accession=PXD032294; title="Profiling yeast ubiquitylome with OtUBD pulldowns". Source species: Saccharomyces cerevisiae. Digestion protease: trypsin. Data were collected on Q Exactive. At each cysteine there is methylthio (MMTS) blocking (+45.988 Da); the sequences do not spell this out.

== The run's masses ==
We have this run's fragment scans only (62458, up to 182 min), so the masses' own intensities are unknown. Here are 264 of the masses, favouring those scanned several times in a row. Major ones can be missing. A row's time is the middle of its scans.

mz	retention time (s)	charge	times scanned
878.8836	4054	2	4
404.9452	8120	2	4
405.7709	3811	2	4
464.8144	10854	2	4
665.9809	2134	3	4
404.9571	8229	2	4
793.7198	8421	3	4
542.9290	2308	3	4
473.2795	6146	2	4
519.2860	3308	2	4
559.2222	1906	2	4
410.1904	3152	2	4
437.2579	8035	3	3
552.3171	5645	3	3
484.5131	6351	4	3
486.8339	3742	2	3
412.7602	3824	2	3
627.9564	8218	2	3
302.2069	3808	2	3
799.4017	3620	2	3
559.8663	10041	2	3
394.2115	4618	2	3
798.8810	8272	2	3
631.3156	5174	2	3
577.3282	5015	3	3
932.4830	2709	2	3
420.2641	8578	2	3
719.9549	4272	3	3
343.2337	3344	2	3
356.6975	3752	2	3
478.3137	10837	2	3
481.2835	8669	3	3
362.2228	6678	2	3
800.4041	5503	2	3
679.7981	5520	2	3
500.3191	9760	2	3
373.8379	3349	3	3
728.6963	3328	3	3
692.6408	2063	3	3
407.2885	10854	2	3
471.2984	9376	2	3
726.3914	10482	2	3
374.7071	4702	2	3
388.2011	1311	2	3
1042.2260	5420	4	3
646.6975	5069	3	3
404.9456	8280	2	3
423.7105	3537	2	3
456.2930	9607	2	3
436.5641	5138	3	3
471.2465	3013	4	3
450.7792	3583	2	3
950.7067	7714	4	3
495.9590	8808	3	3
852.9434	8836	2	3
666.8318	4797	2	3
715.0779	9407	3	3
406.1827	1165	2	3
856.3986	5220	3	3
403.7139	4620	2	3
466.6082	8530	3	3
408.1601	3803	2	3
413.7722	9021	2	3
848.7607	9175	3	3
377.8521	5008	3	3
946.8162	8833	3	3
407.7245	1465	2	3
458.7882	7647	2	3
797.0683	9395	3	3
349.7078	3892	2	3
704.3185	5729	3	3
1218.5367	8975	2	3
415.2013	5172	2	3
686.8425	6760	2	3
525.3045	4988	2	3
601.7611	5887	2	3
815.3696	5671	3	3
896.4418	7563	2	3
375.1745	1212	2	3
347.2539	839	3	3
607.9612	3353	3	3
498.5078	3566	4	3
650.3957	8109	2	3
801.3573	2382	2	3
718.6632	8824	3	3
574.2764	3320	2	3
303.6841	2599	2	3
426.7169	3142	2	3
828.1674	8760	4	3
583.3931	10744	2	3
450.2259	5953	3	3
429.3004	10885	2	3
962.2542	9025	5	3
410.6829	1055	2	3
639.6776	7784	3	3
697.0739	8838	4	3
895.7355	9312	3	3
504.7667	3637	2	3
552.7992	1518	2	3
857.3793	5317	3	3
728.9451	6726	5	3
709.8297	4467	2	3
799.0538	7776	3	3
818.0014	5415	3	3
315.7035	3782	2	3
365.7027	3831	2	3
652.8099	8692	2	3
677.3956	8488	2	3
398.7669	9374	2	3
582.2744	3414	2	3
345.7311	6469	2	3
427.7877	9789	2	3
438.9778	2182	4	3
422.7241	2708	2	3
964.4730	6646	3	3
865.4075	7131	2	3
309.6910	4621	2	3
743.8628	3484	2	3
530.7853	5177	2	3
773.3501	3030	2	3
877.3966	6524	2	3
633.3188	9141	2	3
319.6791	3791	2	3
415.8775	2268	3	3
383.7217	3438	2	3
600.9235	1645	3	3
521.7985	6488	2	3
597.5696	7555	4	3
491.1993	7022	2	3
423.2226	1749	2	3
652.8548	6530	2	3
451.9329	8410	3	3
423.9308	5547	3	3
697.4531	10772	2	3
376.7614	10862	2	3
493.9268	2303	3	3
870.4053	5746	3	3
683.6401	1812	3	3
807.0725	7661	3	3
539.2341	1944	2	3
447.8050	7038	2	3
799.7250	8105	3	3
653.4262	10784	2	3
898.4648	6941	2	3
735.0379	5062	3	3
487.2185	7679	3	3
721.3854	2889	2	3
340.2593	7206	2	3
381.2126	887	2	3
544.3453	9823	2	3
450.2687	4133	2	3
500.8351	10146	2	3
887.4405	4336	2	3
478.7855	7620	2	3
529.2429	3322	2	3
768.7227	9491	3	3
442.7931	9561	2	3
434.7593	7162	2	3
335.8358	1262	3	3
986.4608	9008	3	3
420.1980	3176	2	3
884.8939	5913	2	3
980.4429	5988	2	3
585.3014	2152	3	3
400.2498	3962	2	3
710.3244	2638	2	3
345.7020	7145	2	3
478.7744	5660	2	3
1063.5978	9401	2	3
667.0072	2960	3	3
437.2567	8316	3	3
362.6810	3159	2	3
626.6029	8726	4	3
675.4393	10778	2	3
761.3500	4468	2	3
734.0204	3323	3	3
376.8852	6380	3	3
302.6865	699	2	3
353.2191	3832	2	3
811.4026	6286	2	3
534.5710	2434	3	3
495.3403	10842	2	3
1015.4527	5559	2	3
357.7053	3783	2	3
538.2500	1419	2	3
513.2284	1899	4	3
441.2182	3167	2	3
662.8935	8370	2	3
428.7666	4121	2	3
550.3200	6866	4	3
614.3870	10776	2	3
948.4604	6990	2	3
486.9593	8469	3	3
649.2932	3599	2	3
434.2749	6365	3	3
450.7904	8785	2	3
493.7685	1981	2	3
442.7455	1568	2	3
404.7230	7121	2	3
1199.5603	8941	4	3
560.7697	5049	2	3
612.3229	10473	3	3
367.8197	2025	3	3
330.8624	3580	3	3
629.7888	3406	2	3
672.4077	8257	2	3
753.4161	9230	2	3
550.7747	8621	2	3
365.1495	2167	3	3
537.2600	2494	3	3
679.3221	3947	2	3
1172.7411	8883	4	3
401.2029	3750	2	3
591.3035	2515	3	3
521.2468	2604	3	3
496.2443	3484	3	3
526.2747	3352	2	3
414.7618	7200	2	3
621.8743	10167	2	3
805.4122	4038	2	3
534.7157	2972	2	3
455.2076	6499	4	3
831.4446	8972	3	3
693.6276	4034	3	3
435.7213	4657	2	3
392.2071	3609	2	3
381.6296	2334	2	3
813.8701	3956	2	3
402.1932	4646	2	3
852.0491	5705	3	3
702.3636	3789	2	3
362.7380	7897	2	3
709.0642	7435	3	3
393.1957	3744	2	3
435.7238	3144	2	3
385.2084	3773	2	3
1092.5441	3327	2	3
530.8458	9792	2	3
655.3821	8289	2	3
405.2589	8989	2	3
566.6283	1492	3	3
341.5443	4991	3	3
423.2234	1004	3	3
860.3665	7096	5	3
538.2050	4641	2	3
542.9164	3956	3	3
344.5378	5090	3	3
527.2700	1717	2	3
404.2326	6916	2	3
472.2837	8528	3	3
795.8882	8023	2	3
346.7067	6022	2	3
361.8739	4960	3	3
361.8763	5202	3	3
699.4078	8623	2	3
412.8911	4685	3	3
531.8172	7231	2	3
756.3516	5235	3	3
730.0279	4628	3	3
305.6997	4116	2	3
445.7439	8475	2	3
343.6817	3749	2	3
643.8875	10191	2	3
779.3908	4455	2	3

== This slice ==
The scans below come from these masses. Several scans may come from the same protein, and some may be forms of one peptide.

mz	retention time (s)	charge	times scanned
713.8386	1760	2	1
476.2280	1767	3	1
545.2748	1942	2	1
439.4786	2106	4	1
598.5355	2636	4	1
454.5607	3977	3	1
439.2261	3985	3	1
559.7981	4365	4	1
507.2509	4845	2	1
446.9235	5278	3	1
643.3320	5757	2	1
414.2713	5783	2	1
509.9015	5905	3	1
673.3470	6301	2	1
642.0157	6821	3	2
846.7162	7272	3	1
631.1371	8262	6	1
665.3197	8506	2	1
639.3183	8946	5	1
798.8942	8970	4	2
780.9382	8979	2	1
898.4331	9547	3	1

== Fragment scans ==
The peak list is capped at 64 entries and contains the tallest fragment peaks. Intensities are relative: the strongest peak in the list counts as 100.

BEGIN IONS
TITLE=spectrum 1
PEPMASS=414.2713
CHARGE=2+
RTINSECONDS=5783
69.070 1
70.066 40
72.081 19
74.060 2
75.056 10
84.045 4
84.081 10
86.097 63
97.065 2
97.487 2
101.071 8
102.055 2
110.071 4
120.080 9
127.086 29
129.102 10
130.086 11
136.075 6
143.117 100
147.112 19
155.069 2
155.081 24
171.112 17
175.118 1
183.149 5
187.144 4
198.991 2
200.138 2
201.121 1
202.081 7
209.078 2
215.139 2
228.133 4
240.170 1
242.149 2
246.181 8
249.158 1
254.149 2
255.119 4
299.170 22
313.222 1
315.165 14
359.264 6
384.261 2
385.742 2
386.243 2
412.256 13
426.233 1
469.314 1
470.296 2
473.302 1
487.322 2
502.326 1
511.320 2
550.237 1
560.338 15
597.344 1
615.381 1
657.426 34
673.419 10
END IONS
Annotated peaks:
  72.081 immonium V
  84.045 immonium Q-NH3
  84.081 immonium K-NH3
  86.097 immonium L/I
  101.071 immonium Q
  129.102 y1-H2O
  130.086 y1-NH3
  143.117 a2
  147.112 y1
  171.112 b2
  200.138 a3
  228.133 b3
  242.149 LQ internal
  246.181 y2
  299.170 GLQ internal
  359.264 y3
  412.256 IGLQ internal
  469.314 y4-H2O
  470.296 y4-NH3
  487.322 y4
  657.426 y6
Suggested sequence: GIGLQLVK - 99%

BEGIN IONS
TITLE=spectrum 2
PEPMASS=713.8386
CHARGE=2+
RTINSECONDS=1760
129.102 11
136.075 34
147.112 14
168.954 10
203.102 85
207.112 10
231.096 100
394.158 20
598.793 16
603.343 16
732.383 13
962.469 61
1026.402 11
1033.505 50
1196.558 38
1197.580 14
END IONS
Annotated peaks:
  129.102 y1-H2O
  136.075 immonium Y
  147.112 y1
  203.102 a2
  231.096 b2
  394.158 b3
  598.793 y11²⁺
  603.343 y6
  732.383 y7
  962.469 y9
  1033.505 y10
  1196.558 y11
Suggested sequence: TEYATEEGKEAAK - 99%

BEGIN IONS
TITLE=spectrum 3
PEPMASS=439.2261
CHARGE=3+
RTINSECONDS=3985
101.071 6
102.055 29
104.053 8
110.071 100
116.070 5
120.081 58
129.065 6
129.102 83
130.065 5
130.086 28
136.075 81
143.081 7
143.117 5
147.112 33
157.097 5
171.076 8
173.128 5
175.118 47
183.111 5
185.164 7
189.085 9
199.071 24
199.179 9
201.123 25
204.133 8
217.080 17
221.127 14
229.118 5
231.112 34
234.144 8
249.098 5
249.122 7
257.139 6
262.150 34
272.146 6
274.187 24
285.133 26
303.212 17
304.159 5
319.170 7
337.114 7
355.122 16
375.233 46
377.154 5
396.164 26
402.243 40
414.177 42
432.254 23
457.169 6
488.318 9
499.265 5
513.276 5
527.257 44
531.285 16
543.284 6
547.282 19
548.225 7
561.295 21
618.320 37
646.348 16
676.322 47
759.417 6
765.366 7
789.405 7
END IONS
Annotated peaks:
  102.055 immonium E
  110.071 immonium H
  120.081 immonium F
  129.102 y1-H2O
  130.086 y1-NH3
  147.112 y1
  257.139 a2
  272.146 y4-H2O²⁺
  285.133 b2
  303.212 y2
  396.164 b3-H2O
  414.177 b3
  432.254 y3
  499.265 a4
  527.257 b4
  543.284 y4-H2O
  561.295 y4
  676.322 y5
  789.405 y6
Suggested sequence: HFEILDEERK - 99%

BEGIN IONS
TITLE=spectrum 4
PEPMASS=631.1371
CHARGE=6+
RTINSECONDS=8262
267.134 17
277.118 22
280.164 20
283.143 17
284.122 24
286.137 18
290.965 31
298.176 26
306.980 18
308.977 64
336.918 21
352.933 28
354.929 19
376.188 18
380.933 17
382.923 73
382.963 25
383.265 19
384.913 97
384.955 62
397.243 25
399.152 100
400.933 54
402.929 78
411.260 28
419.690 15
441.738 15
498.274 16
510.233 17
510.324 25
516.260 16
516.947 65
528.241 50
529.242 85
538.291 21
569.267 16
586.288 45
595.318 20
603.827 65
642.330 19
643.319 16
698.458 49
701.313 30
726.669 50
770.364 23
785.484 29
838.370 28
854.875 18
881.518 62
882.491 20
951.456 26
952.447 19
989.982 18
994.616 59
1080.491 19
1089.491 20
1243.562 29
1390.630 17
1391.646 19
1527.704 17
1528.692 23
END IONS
Annotated peaks:
  280.164 PTV-H2O internal
  284.122 PAD internal
  298.176 PTV internal
  383.265 a4
  397.243 PTVV internal
  399.152 PADD internal
  411.260 b4
  419.690 y6²⁺
  498.274 b9²⁺
  510.324 b5
  529.242 LHDY internal
  538.291 b10-NH3²⁺
  586.288 y4
  595.318 b11-NH3²⁺
  603.827 b11²⁺
  701.313 y5
  726.669 y16³⁺
  838.370 y6
  951.456 y7
  1080.491 y8
  1089.491 y16²⁺
  1243.562 y9
  1390.630 y10
  1527.704 y11
Suggested sequence: IPTVVQDKNPNPADDPDFYKHFYELHDYFEK - 90%

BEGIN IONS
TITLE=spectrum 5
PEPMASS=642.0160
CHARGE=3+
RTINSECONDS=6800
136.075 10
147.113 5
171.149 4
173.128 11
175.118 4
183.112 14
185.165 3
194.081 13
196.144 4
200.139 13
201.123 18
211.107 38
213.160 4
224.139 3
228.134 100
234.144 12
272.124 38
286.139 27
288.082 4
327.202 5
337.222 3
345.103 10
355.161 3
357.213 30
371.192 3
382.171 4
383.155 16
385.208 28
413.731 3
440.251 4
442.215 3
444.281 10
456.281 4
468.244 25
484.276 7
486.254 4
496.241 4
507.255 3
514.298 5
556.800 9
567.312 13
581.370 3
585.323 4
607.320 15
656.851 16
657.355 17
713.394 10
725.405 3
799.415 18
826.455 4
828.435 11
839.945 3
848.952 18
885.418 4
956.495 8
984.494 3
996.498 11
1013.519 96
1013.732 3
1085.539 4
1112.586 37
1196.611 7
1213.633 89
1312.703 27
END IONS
Annotated peaks: no assignments
Suggested sequence: unknown

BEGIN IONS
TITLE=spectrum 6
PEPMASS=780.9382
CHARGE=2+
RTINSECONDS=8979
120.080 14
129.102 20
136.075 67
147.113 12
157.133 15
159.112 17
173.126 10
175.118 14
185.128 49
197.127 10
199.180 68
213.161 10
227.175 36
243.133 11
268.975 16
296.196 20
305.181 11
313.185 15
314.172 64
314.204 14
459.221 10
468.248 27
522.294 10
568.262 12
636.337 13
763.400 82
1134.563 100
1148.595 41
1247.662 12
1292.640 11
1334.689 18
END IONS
Annotated peaks:
  120.080 immonium F
  129.102 y1-H2O
  147.113 y1
  199.180 a2
  227.175 b2
  296.196 b3-H2O
  314.204 b3
  522.294 y4
  636.337 y5
  1148.595 y10
  1247.662 y11
  1334.689 y12
Suggested sequence: LLSVDGNLLNFEVK - 90%

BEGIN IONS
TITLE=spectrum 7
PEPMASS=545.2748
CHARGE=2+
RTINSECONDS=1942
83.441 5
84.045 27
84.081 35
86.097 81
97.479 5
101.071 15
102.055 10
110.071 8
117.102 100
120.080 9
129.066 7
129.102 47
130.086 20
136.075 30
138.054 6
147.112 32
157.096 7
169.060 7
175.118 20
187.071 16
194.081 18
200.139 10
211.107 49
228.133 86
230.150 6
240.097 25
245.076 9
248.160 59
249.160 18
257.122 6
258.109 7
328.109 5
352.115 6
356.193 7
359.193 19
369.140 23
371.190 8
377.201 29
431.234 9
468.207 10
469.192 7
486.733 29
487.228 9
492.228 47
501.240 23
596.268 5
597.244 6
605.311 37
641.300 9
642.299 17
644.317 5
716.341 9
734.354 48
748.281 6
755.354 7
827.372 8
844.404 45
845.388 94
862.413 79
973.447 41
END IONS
Annotated peaks:
  84.045 immonium E-H2O
  84.081 immonium K-NH3
  86.097 immonium L/I
  101.071 immonium Q
  102.055 immonium E
  129.102 y1-H2O
  130.086 y1-NH3
  147.112 y1
  200.139 a2
  211.107 b2-NH3
  228.133 b2
  230.150 y2-H2O
  240.097 QE-H2O internal
  245.076 DE internal
  248.160 y2
  257.122 QQ internal
  258.109 QE internal
  356.193 b3
  359.193 y3-H2O
  371.190 QEL internal
  377.201 y3
  468.207 b4-NH3
  486.733 y8-H2O²⁺
  487.228 y8-NH3²⁺
  492.228 y4
  605.311 y5
  716.341 y6-H2O
  734.354 y6
  844.404 y7-H2O
  845.388 y7-NH3
  862.413 y7
  973.447 y8-NH3
Suggested sequence: VQQELDETK - 99%

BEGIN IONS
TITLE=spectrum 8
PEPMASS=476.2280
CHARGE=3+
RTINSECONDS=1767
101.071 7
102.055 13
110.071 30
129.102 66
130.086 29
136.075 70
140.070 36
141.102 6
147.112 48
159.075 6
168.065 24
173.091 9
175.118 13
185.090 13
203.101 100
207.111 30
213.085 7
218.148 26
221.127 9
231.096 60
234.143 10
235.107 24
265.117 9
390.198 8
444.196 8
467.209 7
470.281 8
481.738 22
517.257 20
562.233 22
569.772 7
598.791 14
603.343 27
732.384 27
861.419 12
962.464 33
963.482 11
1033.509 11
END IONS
The same neutral mass as scan 2, in a different charge state and at about the same time. The peaks in common include that scan's b2, y1, y6, y7, y9, y10 and y11²⁺.
Annotated peaks:
  102.055 immonium E
  129.102 y1-H2O
  130.086 y1-NH3
  136.075 immonium Y
  147.112 y1
  173.091 AT internal
  203.101 a2
  207.111 YA-CO internal
  213.085 b2-H2O
  218.148 y2
  231.096 b2
  235.107 YA internal
  481.738 y9²⁺
  517.257 y10²⁺
  598.791 y11²⁺
  603.343 y6
  732.384 y7
  861.419 y8
  962.464 y9
  1033.509 y10
Suggested sequence: TEYATEEGKEAAK - 99%

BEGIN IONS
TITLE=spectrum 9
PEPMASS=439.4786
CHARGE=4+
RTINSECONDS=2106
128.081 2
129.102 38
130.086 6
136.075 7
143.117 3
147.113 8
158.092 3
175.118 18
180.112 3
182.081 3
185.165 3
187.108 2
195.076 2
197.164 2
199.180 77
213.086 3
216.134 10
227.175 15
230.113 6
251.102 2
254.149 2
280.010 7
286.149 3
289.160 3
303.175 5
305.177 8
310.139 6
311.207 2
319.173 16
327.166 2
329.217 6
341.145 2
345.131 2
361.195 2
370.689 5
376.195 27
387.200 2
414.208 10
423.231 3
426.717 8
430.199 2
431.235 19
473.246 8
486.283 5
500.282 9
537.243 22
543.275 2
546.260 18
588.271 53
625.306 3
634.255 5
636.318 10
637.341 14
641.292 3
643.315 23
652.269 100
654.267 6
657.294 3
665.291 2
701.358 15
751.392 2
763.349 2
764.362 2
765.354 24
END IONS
Annotated peaks: no assignments
Suggested sequence: no reliable match

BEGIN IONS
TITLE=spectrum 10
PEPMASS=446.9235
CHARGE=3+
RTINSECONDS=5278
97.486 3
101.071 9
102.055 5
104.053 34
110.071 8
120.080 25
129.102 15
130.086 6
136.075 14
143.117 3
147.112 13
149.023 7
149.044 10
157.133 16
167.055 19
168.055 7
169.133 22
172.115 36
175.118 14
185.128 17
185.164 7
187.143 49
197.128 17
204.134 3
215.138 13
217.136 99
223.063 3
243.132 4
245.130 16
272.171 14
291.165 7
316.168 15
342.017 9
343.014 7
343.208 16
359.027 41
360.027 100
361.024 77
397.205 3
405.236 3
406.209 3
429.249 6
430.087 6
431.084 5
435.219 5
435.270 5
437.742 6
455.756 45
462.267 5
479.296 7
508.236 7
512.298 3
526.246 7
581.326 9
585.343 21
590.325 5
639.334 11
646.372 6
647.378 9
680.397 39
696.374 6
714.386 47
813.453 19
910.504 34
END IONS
Annotated peaks:
  102.055 immonium E
  104.053 immonium M
  175.118 y1
  217.136 a2
  245.130 b2
  272.171 y2
  316.168 b3
  343.208 y3
  429.249 b4
  455.756 y7²⁺
  512.298 y8²⁺
  585.343 y4
  696.374 y5-H2O
  714.386 y5
  813.453 y6
  910.504 y7
Suggested sequence: MIALPVEK[GG]APR - 90%

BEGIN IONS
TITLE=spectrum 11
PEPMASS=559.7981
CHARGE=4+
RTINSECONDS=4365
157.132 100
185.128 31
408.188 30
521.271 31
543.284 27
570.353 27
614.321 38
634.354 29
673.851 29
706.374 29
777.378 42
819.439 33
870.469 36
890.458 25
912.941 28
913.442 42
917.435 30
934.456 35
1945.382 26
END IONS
Annotated peaks:
  543.284 y5
  614.321 y6
  673.851 b12²⁺
  777.378 y7
  890.458 y8
  912.941 y16²⁺
  913.442 y16²⁺+i
Suggested sequence: IGLKPNDDDKLHLYAATSHK - 90%

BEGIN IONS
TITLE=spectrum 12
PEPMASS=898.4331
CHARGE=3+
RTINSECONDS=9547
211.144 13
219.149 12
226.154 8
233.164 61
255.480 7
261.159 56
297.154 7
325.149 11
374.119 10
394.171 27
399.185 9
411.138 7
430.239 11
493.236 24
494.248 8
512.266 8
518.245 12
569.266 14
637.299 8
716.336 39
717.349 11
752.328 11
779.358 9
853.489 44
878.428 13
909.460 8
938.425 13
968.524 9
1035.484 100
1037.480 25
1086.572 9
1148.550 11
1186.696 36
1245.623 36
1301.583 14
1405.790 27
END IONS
Annotated peaks:
  219.149 a2
  374.119 DEE internal
  399.185 PSVD internal
  411.138 y3
  512.266 PSVDL internal
  518.245 y9²⁺
  569.266 PKNND internal
  637.299 y5
  716.336 b12-NH3²⁺
  752.328 y6
  878.428 b15²⁺
  938.425 y8
  1035.484 y9
  1148.550 y10
  1245.623 y11
  1301.583 b11
Suggested sequence: VFDEELPKNNDFPLPSVDLLCDK - 90%

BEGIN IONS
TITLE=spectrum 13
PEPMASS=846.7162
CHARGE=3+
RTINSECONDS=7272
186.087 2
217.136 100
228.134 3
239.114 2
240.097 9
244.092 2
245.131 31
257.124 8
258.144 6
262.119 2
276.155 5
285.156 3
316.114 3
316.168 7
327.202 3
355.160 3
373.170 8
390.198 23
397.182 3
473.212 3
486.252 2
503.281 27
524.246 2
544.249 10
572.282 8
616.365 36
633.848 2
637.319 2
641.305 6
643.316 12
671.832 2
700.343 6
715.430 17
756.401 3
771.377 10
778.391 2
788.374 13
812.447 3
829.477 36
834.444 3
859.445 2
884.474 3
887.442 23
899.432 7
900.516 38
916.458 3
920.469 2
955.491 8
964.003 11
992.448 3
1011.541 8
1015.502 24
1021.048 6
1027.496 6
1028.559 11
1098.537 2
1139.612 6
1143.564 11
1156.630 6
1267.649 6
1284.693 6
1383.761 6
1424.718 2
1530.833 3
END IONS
Annotated peaks: no assignments
Suggested sequence: none found

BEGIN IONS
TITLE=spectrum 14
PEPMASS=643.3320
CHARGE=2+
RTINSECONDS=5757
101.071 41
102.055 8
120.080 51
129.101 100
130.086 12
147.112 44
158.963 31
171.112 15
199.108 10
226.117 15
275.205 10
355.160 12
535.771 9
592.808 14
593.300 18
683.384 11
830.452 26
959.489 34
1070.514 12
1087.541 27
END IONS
Annotated peaks:
  101.071 immonium Q
  102.055 immonium E
  120.080 immonium F
  129.101 y1-H2O
  130.086 y1-NH3
  147.112 y1
  171.112 a2
  199.108 b2
  226.117 PQ internal
  275.205 y2
  355.160 PQE internal
  535.771 y8-NH3²⁺
  592.808 y9²⁺
  683.384 y5
  830.452 y6
  959.489 y7
  1070.514 y8-NH3
  1087.541 y8
Suggested sequence: TPQEFFNFKK - 99%

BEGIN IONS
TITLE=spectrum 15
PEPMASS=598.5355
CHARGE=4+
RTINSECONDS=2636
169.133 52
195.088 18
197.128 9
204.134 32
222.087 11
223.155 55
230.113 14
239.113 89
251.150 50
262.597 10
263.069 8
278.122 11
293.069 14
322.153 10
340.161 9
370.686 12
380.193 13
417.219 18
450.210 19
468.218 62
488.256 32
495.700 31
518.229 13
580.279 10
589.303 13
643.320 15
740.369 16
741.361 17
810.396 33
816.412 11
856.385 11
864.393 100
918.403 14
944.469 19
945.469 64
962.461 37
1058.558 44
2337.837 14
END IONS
Annotated peaks:
  169.133 PV-CO internal
  197.128 PV internal
  230.113 TQ internal
  239.113 b2
  322.153 b3-H2O
  340.161 b3
  417.219 y3
  450.210 b4-H2O
  468.218 b4
  488.256 y4
  810.396 y7
  864.393 y15²⁺
  962.461 y17²⁺
Suggested sequence: THTQPVPASFDREDGQHAQNR - 90%

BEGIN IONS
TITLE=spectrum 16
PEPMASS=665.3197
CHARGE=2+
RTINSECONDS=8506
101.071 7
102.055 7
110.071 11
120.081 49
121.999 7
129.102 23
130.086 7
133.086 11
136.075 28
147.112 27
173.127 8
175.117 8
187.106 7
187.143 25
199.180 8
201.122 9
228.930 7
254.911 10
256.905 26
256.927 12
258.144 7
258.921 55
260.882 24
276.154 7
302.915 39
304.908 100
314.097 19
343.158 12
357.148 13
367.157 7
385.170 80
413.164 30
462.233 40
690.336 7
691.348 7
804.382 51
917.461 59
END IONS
Annotated peaks:
  101.071 immonium Q
  102.055 immonium E
  129.102 y1-H2O
  130.086 y1-NH3
  147.112 y1
  258.144 y2-H2O
  276.154 y2
  314.097 b3
  343.158 LND internal
  385.170 a4
  413.164 b4
  462.233 y3
  690.336 y5
  804.382 y6
  917.461 y7
Suggested sequence: [Gln->pyro-Glu]-QSDVLNDIWEK - 99%

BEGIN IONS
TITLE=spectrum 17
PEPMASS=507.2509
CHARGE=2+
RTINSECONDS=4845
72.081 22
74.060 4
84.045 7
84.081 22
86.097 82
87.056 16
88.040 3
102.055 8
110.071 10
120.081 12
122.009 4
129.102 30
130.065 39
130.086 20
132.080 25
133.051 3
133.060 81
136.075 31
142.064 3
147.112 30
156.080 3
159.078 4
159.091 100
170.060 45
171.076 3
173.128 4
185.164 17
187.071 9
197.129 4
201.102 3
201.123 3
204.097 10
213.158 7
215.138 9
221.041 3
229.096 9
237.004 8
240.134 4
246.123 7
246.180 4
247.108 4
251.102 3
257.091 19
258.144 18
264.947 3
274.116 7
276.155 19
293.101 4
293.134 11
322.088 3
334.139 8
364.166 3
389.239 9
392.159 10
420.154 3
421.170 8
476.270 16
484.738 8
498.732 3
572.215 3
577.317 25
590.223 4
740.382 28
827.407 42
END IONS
Annotated peaks:
  74.060 immonium T
  84.045 immonium E-H2O
  84.081 immonium K-NH3
  86.097 immonium L/I
  102.055 immonium E
  129.102 y1-H2O
  130.086 y1-NH3
  136.075 immonium Y
  147.112 y1
  159.091 immonium W
  173.128 SI-CO internal
  201.123 SI internal
  246.123 a2
  251.102 SY internal
  258.144 y2-H2O
  274.116 b2
  276.155 y2
  389.239 y3
  476.270 y4
  498.732 precursor-NH3²⁺
  577.317 y5
  740.382 y6
  827.407 y7
Suggested sequence: WSYTSIEK - 99%

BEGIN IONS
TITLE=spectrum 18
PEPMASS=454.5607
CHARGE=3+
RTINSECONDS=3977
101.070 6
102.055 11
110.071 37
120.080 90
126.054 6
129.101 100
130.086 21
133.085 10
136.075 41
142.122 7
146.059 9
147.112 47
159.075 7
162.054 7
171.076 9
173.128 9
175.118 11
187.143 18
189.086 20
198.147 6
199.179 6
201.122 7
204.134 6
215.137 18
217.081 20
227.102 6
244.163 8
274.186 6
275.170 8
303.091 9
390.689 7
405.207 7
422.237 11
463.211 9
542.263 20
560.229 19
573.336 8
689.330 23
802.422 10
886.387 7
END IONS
Annotated peaks:
  102.055 immonium E
  110.071 immonium H
  120.080 immonium F
  129.101 y1-H2O
  130.086 y1-NH3
  147.112 y1
  171.076 TS-H2O internal
  187.143 a2
  189.086 TS internal
  204.134 y2
  215.137 b2
  217.081 SE internal
  405.207 y4
  542.263 y5
  689.330 y6
  802.422 y7
Suggested sequence: LTSEEIFHSNGK - 99%

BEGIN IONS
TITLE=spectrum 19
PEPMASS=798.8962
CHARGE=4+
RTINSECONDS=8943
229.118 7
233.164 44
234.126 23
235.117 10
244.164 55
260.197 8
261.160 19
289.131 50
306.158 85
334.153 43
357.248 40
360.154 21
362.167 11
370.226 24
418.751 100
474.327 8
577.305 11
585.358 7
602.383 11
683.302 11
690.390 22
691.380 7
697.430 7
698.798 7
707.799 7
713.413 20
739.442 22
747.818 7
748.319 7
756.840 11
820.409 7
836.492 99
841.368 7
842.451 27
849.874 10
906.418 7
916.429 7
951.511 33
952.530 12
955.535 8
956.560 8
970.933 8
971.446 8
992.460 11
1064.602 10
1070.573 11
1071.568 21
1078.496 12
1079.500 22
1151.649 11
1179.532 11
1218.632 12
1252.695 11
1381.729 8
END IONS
Annotated peaks:
  229.118 DL internal
  235.117 PH internal
  260.197 y2
  306.158 a2
  334.153 b2
  370.226 y6²⁺
  418.751 y7²⁺
  474.327 y4
  577.305 PHQTL internal
  585.358 y5-NH3
  602.383 y5
  690.390 PHQTLL internal
  698.798 b11-NH3²⁺
  739.442 y6
  748.319 b12-NH3²⁺
  756.840 b12²⁺
  836.492 y7
  841.368 b14-NH3²⁺
  849.874 b14²⁺
  906.418 b15²⁺
  951.511 y8
  970.933 b16²⁺
  1064.602 y9
  1151.649 y10
  1252.695 y11
  1381.729 y12
Suggested sequence: WFLSERPPNCHVADLETSLDPHQTLLK - 99%
Likely co-fragmented peptide: LFNTEKEESPFDLEDIQLPK/3 at m/z 798.07, with y2 244.164, b2 261.160, y3 357.248, y6 713.413, y8 955.535, y9 1070.573, b9 1078.496

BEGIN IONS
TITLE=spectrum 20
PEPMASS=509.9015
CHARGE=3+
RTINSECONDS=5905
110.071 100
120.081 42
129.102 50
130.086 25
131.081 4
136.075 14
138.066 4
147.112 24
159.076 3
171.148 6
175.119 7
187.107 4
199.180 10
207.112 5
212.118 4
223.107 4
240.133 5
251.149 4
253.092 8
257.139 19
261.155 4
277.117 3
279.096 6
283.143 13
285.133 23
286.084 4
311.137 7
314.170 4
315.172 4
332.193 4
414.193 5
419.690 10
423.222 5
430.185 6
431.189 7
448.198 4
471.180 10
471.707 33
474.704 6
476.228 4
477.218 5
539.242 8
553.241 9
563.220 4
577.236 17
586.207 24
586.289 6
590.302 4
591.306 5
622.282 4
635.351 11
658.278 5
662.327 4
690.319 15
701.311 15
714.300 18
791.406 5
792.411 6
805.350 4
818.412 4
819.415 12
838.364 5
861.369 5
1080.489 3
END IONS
Against scan 4, the neutral mass is about 2254.10 Da lighter. Shared peaks include that scan's y4, y5, y6, y6²⁺ and y8.
Annotated peaks:
  110.071 immonium H
  120.081 immonium F
  129.102 y1-H2O
  130.086 y1-NH3
  136.075 immonium Y
  147.112 y1
  212.118 y3²⁺
  251.149 LH internal
  253.092 HD internal
  257.139 a2
  277.117 FE internal
  279.096 DY internal
  283.143 FY-CO internal
  285.133 b2
  311.137 FY internal
  414.193 b6²⁺
  419.690 y6²⁺
  423.222 y3
  430.185 b3-H2O
  448.198 b3
  471.707 b7²⁺
  476.228 y7²⁺
  553.241 b8²⁺
  563.220 HDYF internal
  577.236 b4
  586.289 y4
  622.282 y9²⁺
  662.327 a5
  690.319 b5
  701.311 y5
  838.364 y6
  1080.489 y8
Suggested sequence: HFYELHDYFEK - 99%

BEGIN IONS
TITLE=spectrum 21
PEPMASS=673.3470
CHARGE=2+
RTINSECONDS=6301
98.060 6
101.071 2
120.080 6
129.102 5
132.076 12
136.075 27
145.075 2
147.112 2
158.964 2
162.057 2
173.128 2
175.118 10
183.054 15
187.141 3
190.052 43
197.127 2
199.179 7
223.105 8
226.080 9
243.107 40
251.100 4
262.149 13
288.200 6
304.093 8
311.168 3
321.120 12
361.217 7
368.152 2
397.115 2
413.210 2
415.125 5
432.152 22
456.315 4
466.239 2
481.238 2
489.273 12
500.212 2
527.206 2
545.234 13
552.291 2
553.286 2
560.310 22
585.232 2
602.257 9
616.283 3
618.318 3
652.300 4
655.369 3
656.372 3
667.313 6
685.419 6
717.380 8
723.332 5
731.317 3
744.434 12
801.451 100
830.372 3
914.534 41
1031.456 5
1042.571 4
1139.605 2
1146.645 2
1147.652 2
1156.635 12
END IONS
Annotated peaks:
  101.071 immonium Q
  162.057 a1
  175.118 y1
  190.052 b1
  243.107 NQ internal
  262.149 y2
  304.093 b2
  361.217 y3
  368.152 b3-CH4SO
  413.210 NQLG internal
  415.125 b3-NH3
  432.152 b3
  481.238 b4-CH4SO
  489.273 y4
  545.234 b4
  560.310 y5
  585.232 b5-NH3
  602.257 b5
  656.372 y6-NH3
  744.434 y7
  801.451 y8
  914.534 y9
  1139.605 y11-NH3
  1156.635 y11
Suggested sequence: [Acetyl]-M[Oxidation]NQLGALAQVSR - 99%

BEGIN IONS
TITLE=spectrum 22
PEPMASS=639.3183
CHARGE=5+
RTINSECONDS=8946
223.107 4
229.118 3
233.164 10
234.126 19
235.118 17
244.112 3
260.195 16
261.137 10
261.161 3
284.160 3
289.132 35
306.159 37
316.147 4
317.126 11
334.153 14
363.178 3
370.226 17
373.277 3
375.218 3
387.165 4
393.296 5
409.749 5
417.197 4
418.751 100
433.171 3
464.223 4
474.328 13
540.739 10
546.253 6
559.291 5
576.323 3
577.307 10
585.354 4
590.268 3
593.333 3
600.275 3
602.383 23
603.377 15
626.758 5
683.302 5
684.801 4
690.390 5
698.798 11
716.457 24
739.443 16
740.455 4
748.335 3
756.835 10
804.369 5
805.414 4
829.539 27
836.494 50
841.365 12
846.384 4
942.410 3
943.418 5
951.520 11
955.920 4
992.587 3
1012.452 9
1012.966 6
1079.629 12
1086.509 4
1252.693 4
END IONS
The same neutral mass as scan 19, in a different charge state and at about the same time. Shared peaks include that scan's y4, y5, y6, y6²⁺, y7, y7²⁺, y8 and y11.
Annotated peaks:
  229.118 DL internal
  235.118 PH internal
  260.195 y2
  306.159 a2
  316.147 b2-H2O
  334.153 b2
  363.178 PHQ internal
  370.226 y6²⁺
  373.277 y3
  409.749 y7-H2O²⁺
  417.197 TSLD internal
  418.751 y7²⁺
  464.223 PHQT internal
  474.328 y4
  576.323 y10²⁺
  577.307 PHQTL internal
  585.354 y5-NH3
  602.383 y5
  690.390 PHQTLL internal
  698.798 b11-NH3²⁺
  739.443 y6
  748.335 b12-NH3²⁺
  756.835 b12²⁺
  805.414 y14²⁺
  836.494 y7
  841.365 b14-NH3²⁺
  951.520 y8
  1012.452 b17-H2O²⁺
  1252.693 y11
Suggested sequence: WFLSERPPNCHVADLETSLDPHQTLLK - 90%

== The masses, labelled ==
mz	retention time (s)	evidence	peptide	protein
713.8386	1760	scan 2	TEYATEEGKEAAK	RFS1
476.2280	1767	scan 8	TEYATEEGKEAAK	RFS1
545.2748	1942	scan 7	VQQELDETK	YKT6
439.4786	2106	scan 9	no label	-
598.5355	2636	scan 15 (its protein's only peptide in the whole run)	THTQPVPASFDREDGQHAQNR	TPO4 (rests on one peptide)
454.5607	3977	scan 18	LTSEEIFHSNGK	NUP133
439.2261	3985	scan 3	HFEILDEERK	URB2
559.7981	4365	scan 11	IGLKPNDDDKLHLYAATSHK	FAA1
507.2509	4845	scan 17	WSYTSIEK	AUR1
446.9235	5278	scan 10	MIALPVEK[GG]APR	CPS1
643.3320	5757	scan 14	TPQEFFNFKK	YIP3
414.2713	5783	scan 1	GIGLQLVK	IRC24
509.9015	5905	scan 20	HFYELHDYFEK	CPS1
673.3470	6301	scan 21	[Acetyl]-M[Oxidation]NQLGALAQVSR	YIP3
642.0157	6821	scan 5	no label	-
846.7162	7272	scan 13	no label	-
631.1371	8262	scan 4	IPTVVQDKNPNPADDPDFYKHFYELHDYFEK	CPS1
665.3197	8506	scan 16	[Gln->pyro-Glu]-QSDVLNDIWEK	NUP133
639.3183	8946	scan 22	WFLSERPPNCHVADLETSLDPHQTLLK	AUR1
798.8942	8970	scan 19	WFLSERPPNCHVADLETSLDPHQTLLK	AUR1
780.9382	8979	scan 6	LLSVDGNLLNFEVK	NUP133
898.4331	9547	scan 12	VFDEELPKNNDFPLPSVDLLCDK	NUP133

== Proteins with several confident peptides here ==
- Scans 4, 10 and 20: 3 peptides of Carboxypeptidase S (CPS1, P27614). These scans cover residues 1-11 and 100-130 of its 576 residues.
- Scans 6, 12, 16 and 18: 4 peptides of Nucleoporin NUP133 (NUP133, P36161). These scans cover residues 533-544, 606-616, 1021-1034 and 1065-1087 of its 1157 residues.
- Scans 14 and 21: 2 peptides of Prenylated Rab acceptor 1 (YIP3, P53633). These scans cover residues 1-12 and 38-47 of its 176 residues.
- Scans 17, 19 and 22: 2 peptides of Inositol phosphorylceramide synthase catalytic subunit AUR1 (AUR1, P36107). These scans cover residues 8-34 and 329-336 of its 401 residues.